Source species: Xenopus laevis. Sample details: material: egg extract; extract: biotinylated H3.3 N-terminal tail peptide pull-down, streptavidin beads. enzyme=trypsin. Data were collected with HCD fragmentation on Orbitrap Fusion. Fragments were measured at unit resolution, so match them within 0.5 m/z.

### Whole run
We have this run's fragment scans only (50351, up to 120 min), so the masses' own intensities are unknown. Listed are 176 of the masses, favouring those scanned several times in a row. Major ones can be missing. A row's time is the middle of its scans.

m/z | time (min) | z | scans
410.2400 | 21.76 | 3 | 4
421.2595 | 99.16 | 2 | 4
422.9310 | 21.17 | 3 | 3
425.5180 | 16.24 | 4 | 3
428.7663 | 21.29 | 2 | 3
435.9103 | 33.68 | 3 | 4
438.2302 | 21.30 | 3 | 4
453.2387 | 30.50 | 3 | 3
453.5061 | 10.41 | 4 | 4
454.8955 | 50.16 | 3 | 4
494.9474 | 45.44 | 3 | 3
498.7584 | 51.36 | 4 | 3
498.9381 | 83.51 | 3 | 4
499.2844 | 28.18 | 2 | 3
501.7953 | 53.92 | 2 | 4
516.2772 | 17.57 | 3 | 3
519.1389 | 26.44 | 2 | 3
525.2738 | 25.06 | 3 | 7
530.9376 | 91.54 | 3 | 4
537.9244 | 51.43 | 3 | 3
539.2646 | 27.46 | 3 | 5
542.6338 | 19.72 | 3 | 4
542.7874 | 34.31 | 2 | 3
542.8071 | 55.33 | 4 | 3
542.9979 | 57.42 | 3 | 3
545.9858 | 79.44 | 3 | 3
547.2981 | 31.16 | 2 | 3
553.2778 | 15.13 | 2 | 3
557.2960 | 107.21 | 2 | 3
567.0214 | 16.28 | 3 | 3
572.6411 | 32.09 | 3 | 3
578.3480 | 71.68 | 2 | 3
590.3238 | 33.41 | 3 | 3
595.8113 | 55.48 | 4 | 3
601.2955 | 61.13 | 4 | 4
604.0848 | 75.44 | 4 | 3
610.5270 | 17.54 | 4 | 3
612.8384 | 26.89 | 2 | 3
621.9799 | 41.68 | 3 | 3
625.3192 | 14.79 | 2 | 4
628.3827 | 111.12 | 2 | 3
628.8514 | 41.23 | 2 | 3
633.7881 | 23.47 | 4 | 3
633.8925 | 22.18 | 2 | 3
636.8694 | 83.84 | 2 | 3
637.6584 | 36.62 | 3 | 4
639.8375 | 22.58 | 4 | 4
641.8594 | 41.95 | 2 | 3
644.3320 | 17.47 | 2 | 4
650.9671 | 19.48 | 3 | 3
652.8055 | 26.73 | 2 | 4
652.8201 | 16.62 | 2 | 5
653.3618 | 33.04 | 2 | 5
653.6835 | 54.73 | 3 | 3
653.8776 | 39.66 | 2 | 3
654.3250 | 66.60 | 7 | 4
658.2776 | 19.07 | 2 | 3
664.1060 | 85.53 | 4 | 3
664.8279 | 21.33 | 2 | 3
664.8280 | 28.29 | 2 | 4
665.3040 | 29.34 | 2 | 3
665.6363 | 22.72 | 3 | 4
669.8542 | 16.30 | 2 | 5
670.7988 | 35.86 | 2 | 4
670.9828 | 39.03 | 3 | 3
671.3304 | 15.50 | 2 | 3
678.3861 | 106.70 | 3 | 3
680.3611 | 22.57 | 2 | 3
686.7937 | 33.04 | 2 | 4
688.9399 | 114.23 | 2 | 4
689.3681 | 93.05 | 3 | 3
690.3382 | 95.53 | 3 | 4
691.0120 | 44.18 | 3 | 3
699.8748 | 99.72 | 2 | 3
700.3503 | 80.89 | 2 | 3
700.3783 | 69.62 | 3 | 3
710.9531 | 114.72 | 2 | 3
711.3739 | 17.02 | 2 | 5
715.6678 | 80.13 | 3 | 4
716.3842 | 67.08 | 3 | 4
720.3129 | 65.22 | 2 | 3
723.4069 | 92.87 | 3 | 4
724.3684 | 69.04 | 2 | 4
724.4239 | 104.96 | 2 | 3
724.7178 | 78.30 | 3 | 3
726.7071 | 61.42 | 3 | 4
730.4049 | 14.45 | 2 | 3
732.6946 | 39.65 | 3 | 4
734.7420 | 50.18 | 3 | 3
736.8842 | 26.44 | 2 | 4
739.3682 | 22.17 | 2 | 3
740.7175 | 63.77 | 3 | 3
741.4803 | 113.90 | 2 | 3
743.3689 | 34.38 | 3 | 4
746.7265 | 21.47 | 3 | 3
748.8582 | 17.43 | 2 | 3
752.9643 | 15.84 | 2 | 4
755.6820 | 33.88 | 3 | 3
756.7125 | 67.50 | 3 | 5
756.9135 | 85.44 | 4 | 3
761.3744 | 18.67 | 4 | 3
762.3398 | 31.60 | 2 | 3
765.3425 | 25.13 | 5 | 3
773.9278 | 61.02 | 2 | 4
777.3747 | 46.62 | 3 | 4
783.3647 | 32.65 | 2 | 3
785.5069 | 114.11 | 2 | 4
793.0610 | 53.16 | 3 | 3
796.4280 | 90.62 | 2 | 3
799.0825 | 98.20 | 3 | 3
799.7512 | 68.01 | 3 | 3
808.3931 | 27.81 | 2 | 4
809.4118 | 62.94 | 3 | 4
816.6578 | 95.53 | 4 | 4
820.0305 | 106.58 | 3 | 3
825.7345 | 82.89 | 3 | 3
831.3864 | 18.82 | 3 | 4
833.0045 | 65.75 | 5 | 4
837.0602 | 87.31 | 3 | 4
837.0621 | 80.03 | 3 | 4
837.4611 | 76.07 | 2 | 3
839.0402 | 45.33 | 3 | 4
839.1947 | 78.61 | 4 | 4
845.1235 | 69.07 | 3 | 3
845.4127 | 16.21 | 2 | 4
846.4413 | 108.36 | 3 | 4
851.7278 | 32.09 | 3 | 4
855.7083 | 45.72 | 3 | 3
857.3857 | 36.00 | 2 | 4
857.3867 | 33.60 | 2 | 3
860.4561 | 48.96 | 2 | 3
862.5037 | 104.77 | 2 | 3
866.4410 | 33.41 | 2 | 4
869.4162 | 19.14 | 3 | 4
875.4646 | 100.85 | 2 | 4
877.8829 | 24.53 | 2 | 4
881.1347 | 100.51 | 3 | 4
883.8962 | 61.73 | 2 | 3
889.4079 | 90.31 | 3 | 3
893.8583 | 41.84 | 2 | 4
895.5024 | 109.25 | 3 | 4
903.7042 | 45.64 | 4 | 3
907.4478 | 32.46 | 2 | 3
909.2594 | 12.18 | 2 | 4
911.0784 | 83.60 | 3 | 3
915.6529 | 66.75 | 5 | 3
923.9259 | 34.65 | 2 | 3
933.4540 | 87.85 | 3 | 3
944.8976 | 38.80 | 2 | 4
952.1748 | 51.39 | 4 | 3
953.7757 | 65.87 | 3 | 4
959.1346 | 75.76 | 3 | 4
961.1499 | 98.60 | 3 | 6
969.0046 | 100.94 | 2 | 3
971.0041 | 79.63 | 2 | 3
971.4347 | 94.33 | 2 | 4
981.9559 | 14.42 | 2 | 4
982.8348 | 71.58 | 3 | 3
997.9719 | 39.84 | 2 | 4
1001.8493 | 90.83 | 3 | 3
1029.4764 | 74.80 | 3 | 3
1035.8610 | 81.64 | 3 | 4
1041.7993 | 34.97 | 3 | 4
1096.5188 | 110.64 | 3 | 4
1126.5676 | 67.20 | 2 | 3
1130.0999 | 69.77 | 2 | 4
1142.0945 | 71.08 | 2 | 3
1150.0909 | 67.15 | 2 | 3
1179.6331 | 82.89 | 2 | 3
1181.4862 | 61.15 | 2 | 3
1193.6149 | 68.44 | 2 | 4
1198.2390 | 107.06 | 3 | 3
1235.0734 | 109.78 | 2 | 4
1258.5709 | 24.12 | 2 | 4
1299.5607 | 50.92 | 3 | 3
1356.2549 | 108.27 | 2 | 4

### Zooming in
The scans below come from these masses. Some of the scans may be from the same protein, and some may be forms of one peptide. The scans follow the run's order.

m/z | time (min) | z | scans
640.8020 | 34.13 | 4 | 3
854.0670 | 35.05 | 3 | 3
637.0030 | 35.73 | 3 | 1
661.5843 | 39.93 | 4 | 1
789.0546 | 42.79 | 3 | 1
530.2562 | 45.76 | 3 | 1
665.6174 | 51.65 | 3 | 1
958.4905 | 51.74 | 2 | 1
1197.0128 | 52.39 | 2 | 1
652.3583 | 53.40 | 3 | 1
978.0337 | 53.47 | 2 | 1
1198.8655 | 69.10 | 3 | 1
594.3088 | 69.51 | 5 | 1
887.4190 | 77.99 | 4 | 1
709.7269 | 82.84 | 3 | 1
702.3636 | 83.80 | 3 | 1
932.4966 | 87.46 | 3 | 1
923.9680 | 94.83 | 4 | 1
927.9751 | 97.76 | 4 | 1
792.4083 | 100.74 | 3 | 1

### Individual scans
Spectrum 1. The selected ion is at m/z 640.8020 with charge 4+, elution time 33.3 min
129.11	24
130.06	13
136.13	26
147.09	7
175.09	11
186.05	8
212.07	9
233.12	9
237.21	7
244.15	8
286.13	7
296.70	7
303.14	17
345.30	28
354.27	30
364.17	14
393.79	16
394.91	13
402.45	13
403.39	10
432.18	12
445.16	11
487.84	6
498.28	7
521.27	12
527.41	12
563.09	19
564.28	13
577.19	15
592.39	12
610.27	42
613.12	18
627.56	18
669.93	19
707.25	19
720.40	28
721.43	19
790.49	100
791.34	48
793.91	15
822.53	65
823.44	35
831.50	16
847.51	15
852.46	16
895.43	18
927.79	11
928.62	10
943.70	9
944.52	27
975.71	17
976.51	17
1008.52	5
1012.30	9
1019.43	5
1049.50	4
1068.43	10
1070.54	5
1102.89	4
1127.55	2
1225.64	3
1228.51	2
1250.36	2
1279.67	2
Peptide call: SGSGLHAPPLGM[+15.9949]TNRPNMYMEQR
Confidence in the match: confident, 99%
Next best: -
Fragment ions: 822.53 y13^2+, 610.27 b7, 354.27 b8^2+, 720.40 y11^2+ or y18^3+, 136.13 imm(Y), 563.09 y4, 669.93 y10^2+, 707.25 b8, 975.71 y16^2+, 303.14 y2, 852.46 b17^2+, 793.91 y12^2+, 432.18 y3, 521.27 b6-H2O, 175.09 y1, 927.79 y15^2+, 1068.43 y8, 286.13 y2-NH3, 498.28 b15^3+, 487.84 b11^2+, 1127.55 y19-H2O^2+

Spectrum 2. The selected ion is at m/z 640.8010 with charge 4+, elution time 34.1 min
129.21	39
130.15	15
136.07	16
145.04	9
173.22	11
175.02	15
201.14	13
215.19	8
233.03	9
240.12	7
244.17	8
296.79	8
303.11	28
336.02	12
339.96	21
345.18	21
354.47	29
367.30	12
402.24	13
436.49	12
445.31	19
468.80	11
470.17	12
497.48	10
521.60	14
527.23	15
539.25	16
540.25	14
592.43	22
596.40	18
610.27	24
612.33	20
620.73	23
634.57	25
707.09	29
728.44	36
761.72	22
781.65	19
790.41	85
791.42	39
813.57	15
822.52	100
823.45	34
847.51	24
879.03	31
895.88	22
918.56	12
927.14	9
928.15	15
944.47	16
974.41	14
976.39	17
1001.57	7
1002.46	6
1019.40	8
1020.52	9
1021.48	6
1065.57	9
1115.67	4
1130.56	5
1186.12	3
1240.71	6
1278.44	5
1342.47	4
Same precursor as scan 1. A modification may sit on another residue here, which would move the fragments between the two sites. Recurring here: that scan's b7, b8^2+, y1, y2 and y13^2+.
Peptide call: SGSGLHAPPLGMTNRPNMYM[+15.9949]EQR
Confidence in the match: tentative, 60%
Next best: SGSGLHAPPLGMTNRPNM[+15.9949]YMEQR [tentative, 40%]
Fragment ions, assuming the first: 822.52 y13^2+, 728.44 y11^2+, 879.03 y14^2+, 354.47 b8^2+, 303.11 y2, 610.27 b7, 620.73 y9^2+, 976.39 y16^2+, 136.07 imm(Y), 539.25 b6, 175.02 y1, 974.41 b11, 402.24 b5, 918.56 y15-H2O^2+, 145.04 b2, 1240.71 y9

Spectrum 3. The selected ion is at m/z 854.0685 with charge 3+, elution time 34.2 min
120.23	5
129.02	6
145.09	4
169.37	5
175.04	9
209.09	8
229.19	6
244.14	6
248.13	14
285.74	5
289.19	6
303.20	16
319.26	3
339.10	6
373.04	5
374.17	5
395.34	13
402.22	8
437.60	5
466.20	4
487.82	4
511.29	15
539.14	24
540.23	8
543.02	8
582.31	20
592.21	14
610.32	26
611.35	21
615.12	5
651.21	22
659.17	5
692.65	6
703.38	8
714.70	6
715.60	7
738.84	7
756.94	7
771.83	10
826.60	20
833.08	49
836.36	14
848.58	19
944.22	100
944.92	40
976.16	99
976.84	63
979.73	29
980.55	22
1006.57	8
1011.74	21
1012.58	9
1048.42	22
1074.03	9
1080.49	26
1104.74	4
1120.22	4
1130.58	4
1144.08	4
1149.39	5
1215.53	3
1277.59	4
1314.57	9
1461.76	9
Peptide call: SGSGLHAPPLGMTNRPNM[+15.9949]YMEQR
Confidence in the match: tentative, 45%
Next best: SGSGLHAPPLGMTNRPNMYM[+15.9949]EQR [tentative, 40%]
Fragment ions, assuming the first: 976.16 y16^2+, 610.32 b7, 1080.49 y18^2+, 539.14 b6, 651.21 y16^3+, 1011.74 y17^2+, 582.31 a7, 303.20 y2, 511.29 a6, 592.21 b7-H2O, 175.04 y1, 402.22 b5, 540.23 b6 M+1, 738.84 b15^2+, 289.19 b4, 145.09 b2, 487.82 b11^2+

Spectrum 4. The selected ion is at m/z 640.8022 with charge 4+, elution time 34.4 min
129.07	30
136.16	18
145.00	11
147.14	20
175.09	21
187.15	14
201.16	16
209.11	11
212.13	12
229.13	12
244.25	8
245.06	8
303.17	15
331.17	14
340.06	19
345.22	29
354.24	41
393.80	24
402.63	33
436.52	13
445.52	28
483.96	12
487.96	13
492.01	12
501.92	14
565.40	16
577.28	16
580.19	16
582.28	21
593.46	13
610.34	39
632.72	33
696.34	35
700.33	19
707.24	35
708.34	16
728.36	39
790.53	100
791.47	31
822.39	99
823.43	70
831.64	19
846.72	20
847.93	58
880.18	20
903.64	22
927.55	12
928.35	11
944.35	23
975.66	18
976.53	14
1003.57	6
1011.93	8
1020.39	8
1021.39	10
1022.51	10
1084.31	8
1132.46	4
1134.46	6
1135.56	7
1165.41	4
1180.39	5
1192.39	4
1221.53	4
Same precursor as scan 1. A modification may sit on another residue here, which would move the fragments between the two sites. Shared peaks include that scan's b7, b8, b8^2+, b11^2+, y1, y2, y13^2+ and y15^2+.
Peptide call: SGSGLHAPPLGMTNRPNM[+15.9949]YMEQR
Confidence in the match: tentative, 50%
Next best: SGSGLHAPPLGMTNRPNMYM[+15.9949]EQR [tentative, 45%]
Fragment ions, assuming the first: 822.39 y13^2+, 354.24 b8^2+, 610.34 b7, 728.36 y11^2+, 707.24 b8, 402.63 b9^2+, 175.09 y1, 582.28 a7, 136.16 imm(Y), 708.34 b8 M+1, 303.17 y2, 487.96 b11^2+, 927.55 y15^2+, 145.00 b2, 1084.31 y8, 1011.93 y17^2+, 1165.41 y20^2+

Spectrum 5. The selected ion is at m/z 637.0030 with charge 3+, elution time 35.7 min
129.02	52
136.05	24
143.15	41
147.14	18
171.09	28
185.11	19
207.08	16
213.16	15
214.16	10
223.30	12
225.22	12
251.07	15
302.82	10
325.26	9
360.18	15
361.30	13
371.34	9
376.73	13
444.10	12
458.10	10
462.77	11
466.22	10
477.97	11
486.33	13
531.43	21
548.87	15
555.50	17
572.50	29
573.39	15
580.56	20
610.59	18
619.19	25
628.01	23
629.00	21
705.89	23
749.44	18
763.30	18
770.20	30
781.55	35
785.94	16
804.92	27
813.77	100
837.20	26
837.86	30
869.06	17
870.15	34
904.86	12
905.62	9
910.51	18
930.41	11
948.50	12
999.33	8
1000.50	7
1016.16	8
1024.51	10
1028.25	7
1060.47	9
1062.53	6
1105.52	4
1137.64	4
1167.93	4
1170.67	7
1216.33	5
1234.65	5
Peptide call: GILSAANRLEAAEM[+15.9949]YRK
Confidence in the match: fairly confident, 90%
Next best: -
Fragment ions: 813.77 y14^2+, 129.02 y1-H2O, 143.15 a2, 870.15 y15^2+, 770.20 y13^2+, 171.09 b2, 136.05 imm(Y), 580.56 y15^3+, 147.14 y1, 548.87 b11^2+, 466.22 y3, 371.34 b4, 1167.93 b12

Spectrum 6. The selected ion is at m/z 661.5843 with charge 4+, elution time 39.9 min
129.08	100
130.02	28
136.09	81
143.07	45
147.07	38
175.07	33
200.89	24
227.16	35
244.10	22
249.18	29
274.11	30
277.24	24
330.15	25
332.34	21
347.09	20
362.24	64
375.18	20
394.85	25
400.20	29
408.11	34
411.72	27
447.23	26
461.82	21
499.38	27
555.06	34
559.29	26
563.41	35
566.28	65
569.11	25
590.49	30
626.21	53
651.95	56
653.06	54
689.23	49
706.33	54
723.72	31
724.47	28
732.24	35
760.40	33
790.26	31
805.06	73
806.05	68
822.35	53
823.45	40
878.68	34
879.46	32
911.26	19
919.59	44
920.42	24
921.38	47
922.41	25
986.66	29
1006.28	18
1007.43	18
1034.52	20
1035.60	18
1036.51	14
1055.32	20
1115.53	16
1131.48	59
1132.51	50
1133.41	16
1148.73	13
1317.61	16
Peptide call: AAKEPEPVVLYEDAPDNVTSADGKK
Confidence in the match: confident, 99%
Next best: -
Fragment ions: 129.08 y1-H2O, 136.09 imm(Y), 805.06 y15^2+ or b15^2+, 566.28 y11^2+, 362.24 b7^2+, 1131.48 y11, 706.33 y7, 626.21 b6, 822.35 b8, 1132.51 y11 M+1, 921.38 b9, 143.07 b2, 919.59 y9 or b17^2+, 147.07 y1, 723.72 y14^2+, 249.18 b5^2+, 400.20 b4, 411.72 b8^2+, 447.23 y4, 922.41 b9 M+1, 1034.52 b10 or y10, 1317.61 y13

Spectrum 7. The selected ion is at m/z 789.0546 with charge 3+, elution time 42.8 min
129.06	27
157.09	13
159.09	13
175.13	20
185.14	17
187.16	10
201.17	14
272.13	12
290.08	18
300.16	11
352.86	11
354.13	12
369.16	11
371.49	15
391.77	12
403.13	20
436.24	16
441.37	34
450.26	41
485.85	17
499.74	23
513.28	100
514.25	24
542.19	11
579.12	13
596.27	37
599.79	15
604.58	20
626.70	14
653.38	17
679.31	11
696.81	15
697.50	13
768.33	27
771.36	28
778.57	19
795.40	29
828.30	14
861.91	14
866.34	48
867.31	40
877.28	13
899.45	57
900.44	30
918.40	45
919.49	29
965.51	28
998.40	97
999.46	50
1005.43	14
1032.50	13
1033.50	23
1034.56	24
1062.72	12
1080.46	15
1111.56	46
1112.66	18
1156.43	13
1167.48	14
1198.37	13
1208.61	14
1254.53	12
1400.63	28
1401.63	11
Peptide call: VNRNQESAVLSSDVATT[+79.9663]PLQR
Confidence in the match: fairly confident, 95%
Next best: -
Fragment ions: 513.28 y4, 998.40 y18^2+ or b9, 899.45 b8, 866.34 y7, 1111.56 b10, 918.40 b17-H2O^2+ or b17-NH3^2+, 450.26 b8^2+, 596.27 y5-H3PO4, 900.44 b8 M+1, 795.40 y6, 965.51 y8, 1400.63 b13, 768.33 y7-H3PO4, 514.25 y4 M+1, 499.74 b9^2+, 175.13 y1, 1112.66 b10 M+1, 1080.46 y9, 599.79 b11^2+, 1167.48 y10, 828.30 b7, 877.28 y16^2+, 157.09 y1-H2O, 1254.53 y11, 1401.63 b13 M+1

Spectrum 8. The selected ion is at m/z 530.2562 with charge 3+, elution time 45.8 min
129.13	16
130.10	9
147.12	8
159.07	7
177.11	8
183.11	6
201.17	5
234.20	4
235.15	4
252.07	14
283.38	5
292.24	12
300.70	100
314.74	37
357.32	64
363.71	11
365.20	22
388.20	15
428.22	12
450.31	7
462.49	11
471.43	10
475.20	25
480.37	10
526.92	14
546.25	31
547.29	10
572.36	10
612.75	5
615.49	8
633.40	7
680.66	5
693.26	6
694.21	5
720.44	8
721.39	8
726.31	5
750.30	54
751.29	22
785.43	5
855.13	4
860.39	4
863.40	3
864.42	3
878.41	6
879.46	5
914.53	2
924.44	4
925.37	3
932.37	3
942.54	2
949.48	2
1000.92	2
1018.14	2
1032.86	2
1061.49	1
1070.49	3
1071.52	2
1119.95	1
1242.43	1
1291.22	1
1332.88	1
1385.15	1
Peptide call: NHIPS[+79.9663]PIGFASGPSK
Confidence in the match: fairly confident, 95%
Next best: -
Fragment ions: 750.30 y8, 314.74 b6-H3PO4^2+, 546.25 y6, 475.20 y5, 365.20 b3, 751.29 y8 M+1, 129.13 y1-H2O, 388.20 y4, 252.07 b2, 363.71 b6^2+, 547.29 y6 M+1, 147.12 y1, 878.41 b8-H2O, 693.26 y7, 183.11 b3^2+, 726.31 b6, 612.75 y12^2+, 235.15 b2-NH3, 234.20 y2, 863.40 y9, 942.54 y10-H2O

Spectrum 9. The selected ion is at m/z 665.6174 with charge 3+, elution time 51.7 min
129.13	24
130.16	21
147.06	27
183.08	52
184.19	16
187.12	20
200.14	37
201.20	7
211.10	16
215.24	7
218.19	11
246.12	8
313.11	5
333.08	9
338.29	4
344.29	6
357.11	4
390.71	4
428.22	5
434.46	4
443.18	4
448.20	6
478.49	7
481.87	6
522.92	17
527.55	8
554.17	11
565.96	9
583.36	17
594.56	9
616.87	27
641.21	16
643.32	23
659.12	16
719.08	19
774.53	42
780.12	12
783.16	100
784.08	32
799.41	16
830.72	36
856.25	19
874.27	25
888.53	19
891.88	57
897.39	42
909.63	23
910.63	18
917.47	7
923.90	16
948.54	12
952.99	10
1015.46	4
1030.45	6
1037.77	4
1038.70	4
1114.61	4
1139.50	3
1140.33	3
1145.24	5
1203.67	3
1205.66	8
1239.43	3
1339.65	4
Peptide call: no confident match

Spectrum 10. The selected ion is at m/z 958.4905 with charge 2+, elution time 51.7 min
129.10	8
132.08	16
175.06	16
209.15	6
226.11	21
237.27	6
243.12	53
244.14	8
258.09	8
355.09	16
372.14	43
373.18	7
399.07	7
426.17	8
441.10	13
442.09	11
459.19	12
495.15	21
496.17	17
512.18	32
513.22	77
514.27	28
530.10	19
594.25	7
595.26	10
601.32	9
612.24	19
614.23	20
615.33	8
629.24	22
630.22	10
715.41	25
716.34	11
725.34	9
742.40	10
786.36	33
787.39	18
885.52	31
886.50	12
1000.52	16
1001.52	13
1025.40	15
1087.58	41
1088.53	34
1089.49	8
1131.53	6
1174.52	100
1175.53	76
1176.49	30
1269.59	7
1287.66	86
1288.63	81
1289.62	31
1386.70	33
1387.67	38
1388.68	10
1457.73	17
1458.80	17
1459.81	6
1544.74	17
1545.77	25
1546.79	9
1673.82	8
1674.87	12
Peptide call: NQESAVLSSDVATTPLQR
Confidence in the match: confident, 99%
Next best: -
Fragment ions: 1174.52 y11, 1287.66 y12, 1288.63 y12 M+1, 513.22 y4, 1175.53 y11 M+1, 243.12 b2, 372.14 b3, 1087.58 y10, 1088.53 y10 M+1, 1386.70 y13, 786.36 y7, 512.18 b5-H2O, 885.52 y8, 514.27 y4 M+1, 715.41 y6, 629.24 b6, 226.11 b2-NH3, 614.23 y5, 530.10 b5, 612.24 b6-NH3, 787.39 y7 M+1, 1544.74 y15, 1457.73 y14, 1458.80 y14 M+1, 355.09 b3-NH3, 175.06 y1, 1000.52 y9, 441.10 b4-H2O, 1001.52 y9 M+1, 886.50 y8 M+1, 459.19 b4, 716.34 y6 M+1, 742.40 b7, 630.22 b6 M+1, 601.32 a6, 725.34 b7-NH3, 615.33 y5 M+1, 1673.82 y16, 373.18 b3 M+1, 1269.59 y12-H2O, 399.07 y3-NH3

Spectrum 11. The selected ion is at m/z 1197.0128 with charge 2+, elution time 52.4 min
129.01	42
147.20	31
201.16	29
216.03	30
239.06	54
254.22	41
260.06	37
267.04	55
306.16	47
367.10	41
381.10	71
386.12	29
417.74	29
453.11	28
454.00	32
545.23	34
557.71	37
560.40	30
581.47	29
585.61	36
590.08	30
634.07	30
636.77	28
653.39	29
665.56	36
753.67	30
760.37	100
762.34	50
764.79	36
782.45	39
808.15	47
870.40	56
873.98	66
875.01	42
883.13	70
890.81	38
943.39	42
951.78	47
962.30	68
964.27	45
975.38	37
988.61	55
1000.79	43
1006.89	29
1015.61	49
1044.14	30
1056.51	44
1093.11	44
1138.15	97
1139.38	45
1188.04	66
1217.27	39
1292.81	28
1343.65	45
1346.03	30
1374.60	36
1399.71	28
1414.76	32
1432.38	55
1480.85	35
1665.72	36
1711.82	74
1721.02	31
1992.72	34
Peptide call: HEWQTNTYDDINDPCNLADK picked at isotope +1
Confidence in the match: fairly confident, 90%
Next best: -
Fragment ions: 760.37 y7, 267.04 b2, 239.06 a2, 129.01 y1-H2O, 1217.27 y11, 147.20 y1, 560.40 y5, 581.47 b4, 636.77 b10-H2O^2+, 453.11 b3

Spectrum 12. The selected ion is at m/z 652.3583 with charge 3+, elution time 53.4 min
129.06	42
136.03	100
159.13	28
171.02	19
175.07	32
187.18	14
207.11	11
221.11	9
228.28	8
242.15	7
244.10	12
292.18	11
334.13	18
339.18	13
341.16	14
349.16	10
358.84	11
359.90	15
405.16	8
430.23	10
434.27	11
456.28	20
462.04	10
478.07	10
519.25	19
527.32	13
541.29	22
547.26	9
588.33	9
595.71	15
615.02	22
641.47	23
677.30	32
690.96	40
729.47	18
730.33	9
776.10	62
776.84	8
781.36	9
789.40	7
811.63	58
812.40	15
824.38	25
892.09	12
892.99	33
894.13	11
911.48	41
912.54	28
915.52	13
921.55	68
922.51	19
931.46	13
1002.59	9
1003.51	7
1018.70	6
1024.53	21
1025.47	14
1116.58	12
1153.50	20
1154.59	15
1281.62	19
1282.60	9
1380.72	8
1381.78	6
Peptide call: LGYAGIVKEISFGTTKDR
Confidence in the match: confident, 99%
Next best: -
Fragment ions: 136.03 imm(Y), 921.55 y17^2+, 776.10 y14^2+, 811.63 y15^2+, 911.48 y8, 690.96 y12^2+, 892.99 y16^2+, 677.30 y6, 175.07 y1, 912.54 y8 M+1, 824.38 y7, 641.47 y11^2+, 541.29 y15^3+, 1024.53 y9, 1153.50 y10, 456.28 y8^2+, 171.02 b2, 519.25 y4, 1281.62 y11, 334.13 b3, 1154.59 y10 M+1, 595.71 y16^3+, 1025.47 y9 M+1, 339.18 y6^2+, 931.46 b9, 1282.60 y11 M+1, 547.26 a6, 405.16 b4, 1380.72 y12, 1381.78 y12 M+1

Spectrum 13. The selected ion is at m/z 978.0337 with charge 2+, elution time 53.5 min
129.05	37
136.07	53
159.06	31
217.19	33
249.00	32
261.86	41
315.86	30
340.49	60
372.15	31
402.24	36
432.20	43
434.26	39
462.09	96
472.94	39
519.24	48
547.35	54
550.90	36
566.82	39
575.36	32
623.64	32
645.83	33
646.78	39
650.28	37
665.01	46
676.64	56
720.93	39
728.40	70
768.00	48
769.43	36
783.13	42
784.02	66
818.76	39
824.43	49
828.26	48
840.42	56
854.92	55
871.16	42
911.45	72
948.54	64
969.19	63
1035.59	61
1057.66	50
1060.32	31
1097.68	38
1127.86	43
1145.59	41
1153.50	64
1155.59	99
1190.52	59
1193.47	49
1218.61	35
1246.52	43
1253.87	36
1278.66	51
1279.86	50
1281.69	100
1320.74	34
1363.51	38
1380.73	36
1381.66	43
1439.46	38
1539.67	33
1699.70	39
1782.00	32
Same neutral mass as scan 12, in a different charge state and at about the same time. Recurring here: scan 12's y4, y7, y8, y10, y11 and y12.
Peptide call: LGYAGIVKEISFGTTKDR
Confidence in the match: confident, 99%
Next best: -
Fragment ions: 1281.69 y11, 462.09 b5, 911.45 y8, 1153.50 y10, 969.19 parent-H2O^2+, 136.07 imm(Y), 1278.66 b12, 1279.86 b12 M+1, 824.43 y7, 519.24 y4, 1380.73 y12, 575.36 b6

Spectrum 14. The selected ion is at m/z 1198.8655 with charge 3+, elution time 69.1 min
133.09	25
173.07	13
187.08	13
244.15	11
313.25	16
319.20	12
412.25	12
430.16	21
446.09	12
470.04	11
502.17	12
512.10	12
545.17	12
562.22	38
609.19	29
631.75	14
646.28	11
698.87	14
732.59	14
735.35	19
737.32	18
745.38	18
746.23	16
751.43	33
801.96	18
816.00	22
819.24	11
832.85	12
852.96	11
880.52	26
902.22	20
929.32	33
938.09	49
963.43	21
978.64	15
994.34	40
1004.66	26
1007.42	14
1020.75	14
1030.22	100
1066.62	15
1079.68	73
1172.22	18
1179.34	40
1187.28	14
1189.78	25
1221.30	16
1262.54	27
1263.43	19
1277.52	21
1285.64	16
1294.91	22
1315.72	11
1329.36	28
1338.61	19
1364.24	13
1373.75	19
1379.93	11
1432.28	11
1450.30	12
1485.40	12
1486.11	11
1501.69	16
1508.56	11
Peptide call: KDDLHPGQLEEPAAEEDLAVEATESTEQAGDGEN
Confidence in the match: confident, 99%
Next best: -
Fragment ions: 1030.22 b19^2+, 1079.68 b20^2+, 938.09 b17^2+, 1179.34 b22^2+, 994.34 b18^2+, 562.22 y6, 751.43 b14^2+, 929.32 b17-H2O^2+ or b17-NH3^2+, 609.19 b5, 1329.36 b25-H2O^2+, 1262.54 b11, 880.52 b16^2+, 1004.66 b9, 133.09 y1, 816.00 b15^2+, 1294.91 b24^2+, 1263.43 b11 M+1, 1338.61 b25^2+, 735.35 a7, 745.38 b7-H2O, 1221.30 b23-H2O^2+, 1285.64 b24-H2O^2+, 1501.69 b14, 1007.42 y10, 631.75 b11^2+, 545.17 y6-NH3, 319.20 y3, 819.24 y8, 244.15 b2

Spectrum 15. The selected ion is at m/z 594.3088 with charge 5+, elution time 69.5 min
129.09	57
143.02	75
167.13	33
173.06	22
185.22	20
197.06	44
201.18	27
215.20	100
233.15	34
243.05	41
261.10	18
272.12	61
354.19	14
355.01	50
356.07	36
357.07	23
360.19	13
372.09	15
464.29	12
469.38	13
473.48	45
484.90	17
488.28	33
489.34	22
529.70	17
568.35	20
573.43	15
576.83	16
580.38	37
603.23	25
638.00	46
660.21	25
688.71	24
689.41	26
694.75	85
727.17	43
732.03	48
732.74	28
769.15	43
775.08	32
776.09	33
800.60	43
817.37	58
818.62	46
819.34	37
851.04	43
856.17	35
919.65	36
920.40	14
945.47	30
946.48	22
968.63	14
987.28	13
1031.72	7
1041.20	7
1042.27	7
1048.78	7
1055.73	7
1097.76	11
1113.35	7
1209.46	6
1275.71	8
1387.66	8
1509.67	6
Peptide call: AAELEMELNEHTLVIDTLKDVDQGRK
Confidence in the match: confident, 99%
Next best: -
Fragment ions: 694.75 y18^3+ or y12^2+, 143.02 b2, 272.12 b3, 817.37 y7, 129.09 y1-H2O, 638.00 y11^2+, 473.48 y8^2+, 800.60 y14^2+, 851.04 y15^2+, 580.38 y10^2+, 919.65 y16^2+, 488.28 y4, 775.08 y20^3+, 945.47 y8, 603.23 y5, 946.48 y8 M+1, 529.70 y9^2+, 360.19 y3, 1097.76 y19^2+, 1387.66 y12, 1113.35 b10-NH3, 1041.20 y18^2+

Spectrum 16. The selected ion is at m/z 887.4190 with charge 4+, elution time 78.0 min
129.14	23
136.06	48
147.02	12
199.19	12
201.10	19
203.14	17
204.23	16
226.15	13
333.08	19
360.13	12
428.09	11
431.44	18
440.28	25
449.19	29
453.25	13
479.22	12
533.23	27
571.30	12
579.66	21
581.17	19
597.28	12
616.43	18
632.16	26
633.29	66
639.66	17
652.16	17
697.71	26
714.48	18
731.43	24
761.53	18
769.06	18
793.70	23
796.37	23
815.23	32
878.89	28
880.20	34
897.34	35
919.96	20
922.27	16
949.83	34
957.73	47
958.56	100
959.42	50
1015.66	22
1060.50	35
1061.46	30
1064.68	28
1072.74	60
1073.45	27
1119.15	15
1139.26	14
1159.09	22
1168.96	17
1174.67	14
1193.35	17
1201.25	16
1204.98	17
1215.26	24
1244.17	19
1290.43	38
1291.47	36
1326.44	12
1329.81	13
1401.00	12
Peptide call: HEWQTNTYDDINDPCNLADKLGGNTVVSLEGK
Confidence in the match: confident, 99%
Next best: -
Fragment ions: 1072.74 y21^2+, 136.06 imm(Y), 957.73 y19^2+, 1290.43 b10, 1291.47 b10 M+1, 1060.50 y11, 897.34 b7, 1061.46 y11 M+1, 449.19 b7^2+, 533.23 y5, 731.43 y7, 796.37 b6, 129.14 y1-H2O, 1015.66 y20^2+, 581.17 b4, 333.08 y3, 1244.17 y24^2+ or b21^2+, 453.25 b3, 147.02 y1

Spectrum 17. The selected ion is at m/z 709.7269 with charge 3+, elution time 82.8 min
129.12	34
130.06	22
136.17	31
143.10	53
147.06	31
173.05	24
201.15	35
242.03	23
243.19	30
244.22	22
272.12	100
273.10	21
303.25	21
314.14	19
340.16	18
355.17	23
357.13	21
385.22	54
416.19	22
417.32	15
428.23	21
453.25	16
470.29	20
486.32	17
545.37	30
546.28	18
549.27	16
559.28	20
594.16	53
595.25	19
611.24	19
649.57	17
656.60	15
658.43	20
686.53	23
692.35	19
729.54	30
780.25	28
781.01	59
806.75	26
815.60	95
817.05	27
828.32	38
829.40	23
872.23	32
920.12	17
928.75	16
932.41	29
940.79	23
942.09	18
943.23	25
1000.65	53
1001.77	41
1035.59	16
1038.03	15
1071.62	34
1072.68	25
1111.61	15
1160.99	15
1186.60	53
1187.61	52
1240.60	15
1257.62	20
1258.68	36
Peptide call: AAELIATSLADAGDGLIELRK
Confidence in the match: confident, 99%
Next best: -
Fragment ions: 272.12 b3, 815.60 y16^2+, 385.22 b4, 1186.60 y11, 143.10 b2, 1000.65 y9, 594.16 y11^2+, 1001.77 y9 M+1, 129.12 y1-H2O, 1071.62 y10, 872.23 y17^2+, 147.06 y1, 729.54 y14^2+, 545.37 y4, 780.25 y15^2+, 1072.68 y10 M+1, 416.19 y3, 303.25 y2, 658.43 y5, 1257.62 y12, 470.29 a5, 928.75 y18^2+

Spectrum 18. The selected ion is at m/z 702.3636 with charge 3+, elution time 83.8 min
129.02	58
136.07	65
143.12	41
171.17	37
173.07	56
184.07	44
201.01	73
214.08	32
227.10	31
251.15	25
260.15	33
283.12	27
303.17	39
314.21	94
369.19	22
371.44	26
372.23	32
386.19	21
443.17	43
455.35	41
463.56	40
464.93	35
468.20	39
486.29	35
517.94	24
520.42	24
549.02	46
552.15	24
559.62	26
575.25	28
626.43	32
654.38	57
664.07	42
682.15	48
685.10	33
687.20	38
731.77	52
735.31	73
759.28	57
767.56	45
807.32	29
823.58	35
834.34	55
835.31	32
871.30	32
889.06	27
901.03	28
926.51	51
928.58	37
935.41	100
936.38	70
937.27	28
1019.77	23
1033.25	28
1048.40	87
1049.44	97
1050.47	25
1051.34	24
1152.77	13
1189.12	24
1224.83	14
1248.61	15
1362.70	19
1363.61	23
Peptide call: QMAEIAVNSILTVADMDRK
Confidence in the match: confident, 99%
Next best: -
Fragment ions: 935.41 y8, 1048.40 y9, 735.31 y6, 936.38 y8 M+1, 129.02 y1-H2O, 834.34 y7, 731.77 y13^2+, 682.15 y12^2+, 549.02 y4, 664.07 y5, 468.20 y8^2+, 303.17 y2, 823.58 y15^2+, 260.15 b2, 835.31 y7 M+1, 520.42 b10-H2O^2+, 1362.70 y12, 1248.61 y11

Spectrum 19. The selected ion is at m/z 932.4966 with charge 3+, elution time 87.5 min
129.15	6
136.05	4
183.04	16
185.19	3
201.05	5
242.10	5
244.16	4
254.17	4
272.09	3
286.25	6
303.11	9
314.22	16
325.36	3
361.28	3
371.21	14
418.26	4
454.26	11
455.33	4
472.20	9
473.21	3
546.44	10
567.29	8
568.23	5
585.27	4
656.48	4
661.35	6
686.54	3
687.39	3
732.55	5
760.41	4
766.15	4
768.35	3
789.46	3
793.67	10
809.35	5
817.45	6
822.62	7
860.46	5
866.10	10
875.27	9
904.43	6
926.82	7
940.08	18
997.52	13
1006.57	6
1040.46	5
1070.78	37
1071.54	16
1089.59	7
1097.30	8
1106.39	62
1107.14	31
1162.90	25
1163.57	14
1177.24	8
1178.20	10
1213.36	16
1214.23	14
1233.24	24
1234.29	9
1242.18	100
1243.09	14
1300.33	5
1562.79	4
Peptide call: [+42.0106]-SALGTLAFDEYGRPFIIIKDQDRK
Confidence in the match: confident, 99%
Next best: -
Fragment ions: 1106.39 y18^2+, 1070.78 y17^2+, 1162.90 y19^2+, 1213.36 y20^2+, 183.04 b2-H2O, 314.22 b3, 371.21 b4, 997.52 y16^2+ or y8-H2O, 454.26 b5-H2O, 866.10 y14-H2O^2+ or y22^3+, 546.44 y4, 793.67 y13^2+, 875.27 y14^2+, 303.11 y2, 472.20 b5, 1097.30 y18-H2O^2+, 567.29 b6-H2O, 129.15 y1-H2O, 661.35 y5, 201.05 b2, 455.33 b5-H2O M+1, 656.48 b7, 136.05 imm(Y), 585.27 b6, 418.26 y3, 789.46 y6, 473.21 b5 M+1

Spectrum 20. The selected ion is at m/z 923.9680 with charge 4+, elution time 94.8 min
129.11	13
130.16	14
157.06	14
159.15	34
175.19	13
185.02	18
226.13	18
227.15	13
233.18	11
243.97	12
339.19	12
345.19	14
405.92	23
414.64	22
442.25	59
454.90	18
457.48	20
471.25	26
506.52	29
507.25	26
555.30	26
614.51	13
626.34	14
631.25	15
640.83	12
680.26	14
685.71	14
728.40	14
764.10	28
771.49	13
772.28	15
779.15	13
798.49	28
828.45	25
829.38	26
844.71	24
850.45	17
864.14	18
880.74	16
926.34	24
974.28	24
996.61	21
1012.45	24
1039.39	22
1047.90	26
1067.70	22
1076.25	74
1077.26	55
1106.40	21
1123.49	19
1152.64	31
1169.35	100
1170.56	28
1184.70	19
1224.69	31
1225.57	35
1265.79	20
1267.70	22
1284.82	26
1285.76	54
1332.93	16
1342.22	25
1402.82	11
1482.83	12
Peptide call: QIKDTGANLAICQWGFDDEANHLLLQNELPAVR
Confidence in the match: confident, 99%
Next best: -
Fragment ions: 1169.35 y20^2+, 1076.25 y19^2+, 442.25 y4, 159.15 imm(W), 1152.64 y10, 798.49 y7, 1284.82 y22^2+, 471.25 b9^2+, 1047.90 y18^2+, 555.30 y5, 828.45 b8, 974.28 y17^2+, 1012.45 b10, 926.34 y8, 1039.39 y9, 414.64 b8^2+, 1265.79 y11, 626.34 b6-NH3, 157.06 y1-H2O, 345.19 y3, 175.19 y1, 1402.82 y12

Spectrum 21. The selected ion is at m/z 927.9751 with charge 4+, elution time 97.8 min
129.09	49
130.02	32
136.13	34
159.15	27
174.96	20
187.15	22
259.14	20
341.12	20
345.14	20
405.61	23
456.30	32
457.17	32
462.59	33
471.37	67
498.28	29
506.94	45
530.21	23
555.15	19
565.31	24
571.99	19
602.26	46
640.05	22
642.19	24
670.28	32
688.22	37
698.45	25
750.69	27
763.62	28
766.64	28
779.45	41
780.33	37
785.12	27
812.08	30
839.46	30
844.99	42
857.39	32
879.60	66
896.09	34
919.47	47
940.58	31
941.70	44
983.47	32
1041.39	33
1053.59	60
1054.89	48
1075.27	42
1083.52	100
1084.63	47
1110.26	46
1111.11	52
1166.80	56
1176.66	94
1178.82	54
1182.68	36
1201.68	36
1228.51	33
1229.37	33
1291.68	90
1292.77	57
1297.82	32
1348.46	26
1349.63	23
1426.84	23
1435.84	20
Peptide call: QIKDTGANLAICQWGFDDEANHLLLQNELPAIR picked at isotope +2
Confidence in the match: leaning, 70%
Next best: QIKDTGANLAICQWGFDDEAN[+0.9840]HLLLQNELPAIR picked at isotope +1 [doubtful, 25%]
Fragment ions, assuming the first: 1083.52 y19^2+, 1291.68 y22^2+, 1053.59 y9 or b19^2+, 1166.80 y10, 1054.89 y18^2+, 506.94 b10^2+, 941.70 b9, 1075.27 y29^3+, 1041.39 y28^3+, 456.30 y4, 940.58 y8, 159.15 imm(W), 1348.46 y23^2+, 698.45 y6, 174.96 y1

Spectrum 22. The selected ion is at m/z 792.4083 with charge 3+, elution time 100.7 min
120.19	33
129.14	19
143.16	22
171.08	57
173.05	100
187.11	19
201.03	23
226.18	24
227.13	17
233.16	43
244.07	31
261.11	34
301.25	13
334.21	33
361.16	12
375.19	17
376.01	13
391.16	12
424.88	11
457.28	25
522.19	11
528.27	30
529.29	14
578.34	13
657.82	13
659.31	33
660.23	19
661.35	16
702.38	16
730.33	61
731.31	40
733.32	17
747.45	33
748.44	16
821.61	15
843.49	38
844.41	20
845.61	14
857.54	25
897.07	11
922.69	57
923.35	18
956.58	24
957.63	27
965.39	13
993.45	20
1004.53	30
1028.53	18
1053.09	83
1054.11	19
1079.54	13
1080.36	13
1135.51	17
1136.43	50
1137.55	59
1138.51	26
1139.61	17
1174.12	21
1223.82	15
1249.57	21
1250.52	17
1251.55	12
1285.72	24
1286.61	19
Peptide call: VATPYMADQLEEALIAMAGPRK
Confidence in the match: confident, 98%
Next best: -
Fragment ions: 730.33 y7, 922.69 y17^2+, 171.08 b2, 843.49 y8, 659.31 y6, 244.07 a3, 528.27 y5, 457.28 y4, 1285.72 y12, 956.58 y9, 844.41 y8 M+1, 129.14 y1-H2O, 660.23 y6 M+1, 1286.61 y12 M+1, 821.61 y15^2+, 529.29 y5 M+1

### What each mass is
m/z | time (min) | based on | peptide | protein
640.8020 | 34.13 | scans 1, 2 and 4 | SGSGLHAPPLGM[+15.9949]TNRPNMYMEQR | eif4enif1.S
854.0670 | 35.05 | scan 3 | SGSGLHAPPLGMTNRPNM[+15.9949]YMEQR (site uncertain) | eif4enif1.S
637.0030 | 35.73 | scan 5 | GILSAANRLEAAEM[+15.9949]YRK | umps.L
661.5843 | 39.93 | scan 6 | AAKEPEPVVLYEDAPDNVTSADGKK | exodeoxyribonuclease III (A0A974I1U5)
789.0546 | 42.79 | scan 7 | VNRNQESAVLSSDVATT[+79.9663]PLQR | eif4enif1.S
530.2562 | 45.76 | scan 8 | NHIPS[+79.9663]PIGFASGPSK | eif4enif1.S
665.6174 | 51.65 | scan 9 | unlabelled | -
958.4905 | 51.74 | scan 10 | NQESAVLSSDVATTPLQR | eif4enif1.S
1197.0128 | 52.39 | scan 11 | HEWQTNTYDDINDPCNLADK picked at isotope +1 | cfl1-b
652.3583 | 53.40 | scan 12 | LGYAGIVKEISFGTTKDR | T-complex protein 1 subunit epsilon (A0A974GZ61)
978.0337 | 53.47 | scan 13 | LGYAGIVKEISFGTTKDR | T-complex protein 1 subunit epsilon (A0A974GZ61)
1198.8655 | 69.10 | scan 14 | KDDLHPGQLEEPAAEEDLAVEATESTEQAGDGEN | Gamma-synuclein (A0A974CET7)
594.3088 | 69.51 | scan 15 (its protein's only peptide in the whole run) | AAELEMELNEHTLVIDTLKDVDQGRK | Prefoldin subunit 2 (A0A1L8F506) (rests on one peptide)
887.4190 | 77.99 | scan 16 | HEWQTNTYDDINDPCNLADKLGGNTVVSLEGK | cfl1-b
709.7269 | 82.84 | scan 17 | AAELIATSLADAGDGLIELRK | a variant or close relative of phb1.L
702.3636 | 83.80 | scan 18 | QMAEIAVNSILTVADMDRK | T-complex protein 1 subunit epsilon (A0A974GZ61)
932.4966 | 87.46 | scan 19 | [+42.0106]-SALGTLAFDEYGRPFIIIKDQDRK | T-complex protein 1 subunit epsilon (A0A974GZ61)
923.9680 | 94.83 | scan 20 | QIKDTGANLAICQWGFDDEANHLLLQNELPAVR | a variant or close relative of T-complex protein 1 subunit epsilon (A0A974GZ61)
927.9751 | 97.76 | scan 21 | QIKDTGANLAICQWGFDDEANHLLLQNELPAIR picked at isotope +2 (uncertain) | T-complex protein 1 subunit epsilon (A0A974GZ61)
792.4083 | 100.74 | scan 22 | VATPYMADQLEEALIAMAGPRK | eif4enif1.S

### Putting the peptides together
- Scans 1, 2, 3, 4, 7, 8, 10 and 22: 5 peptides of Eukaryotic translation initiation factor 4E nuclear import factor 1 S homeolog isoform X1 (eif4enif1.S, A0A8J1LRY4). These scans cover residues 477-498, 527-547, 603-617 and 920-942 of its 983 residues.
- Scans 11 and 16: 2 peptides of Cofilin-1-B (cfl1-b, P45593). These scans cover residues 133-164 of its 168 residues.
- Scans 12, 13, 18, 19, 20 and 21: 5 peptides of T-complex protein 1 subunit epsilon (XELAEV_18000429mg, A0A974GZ61) or of its close relatives.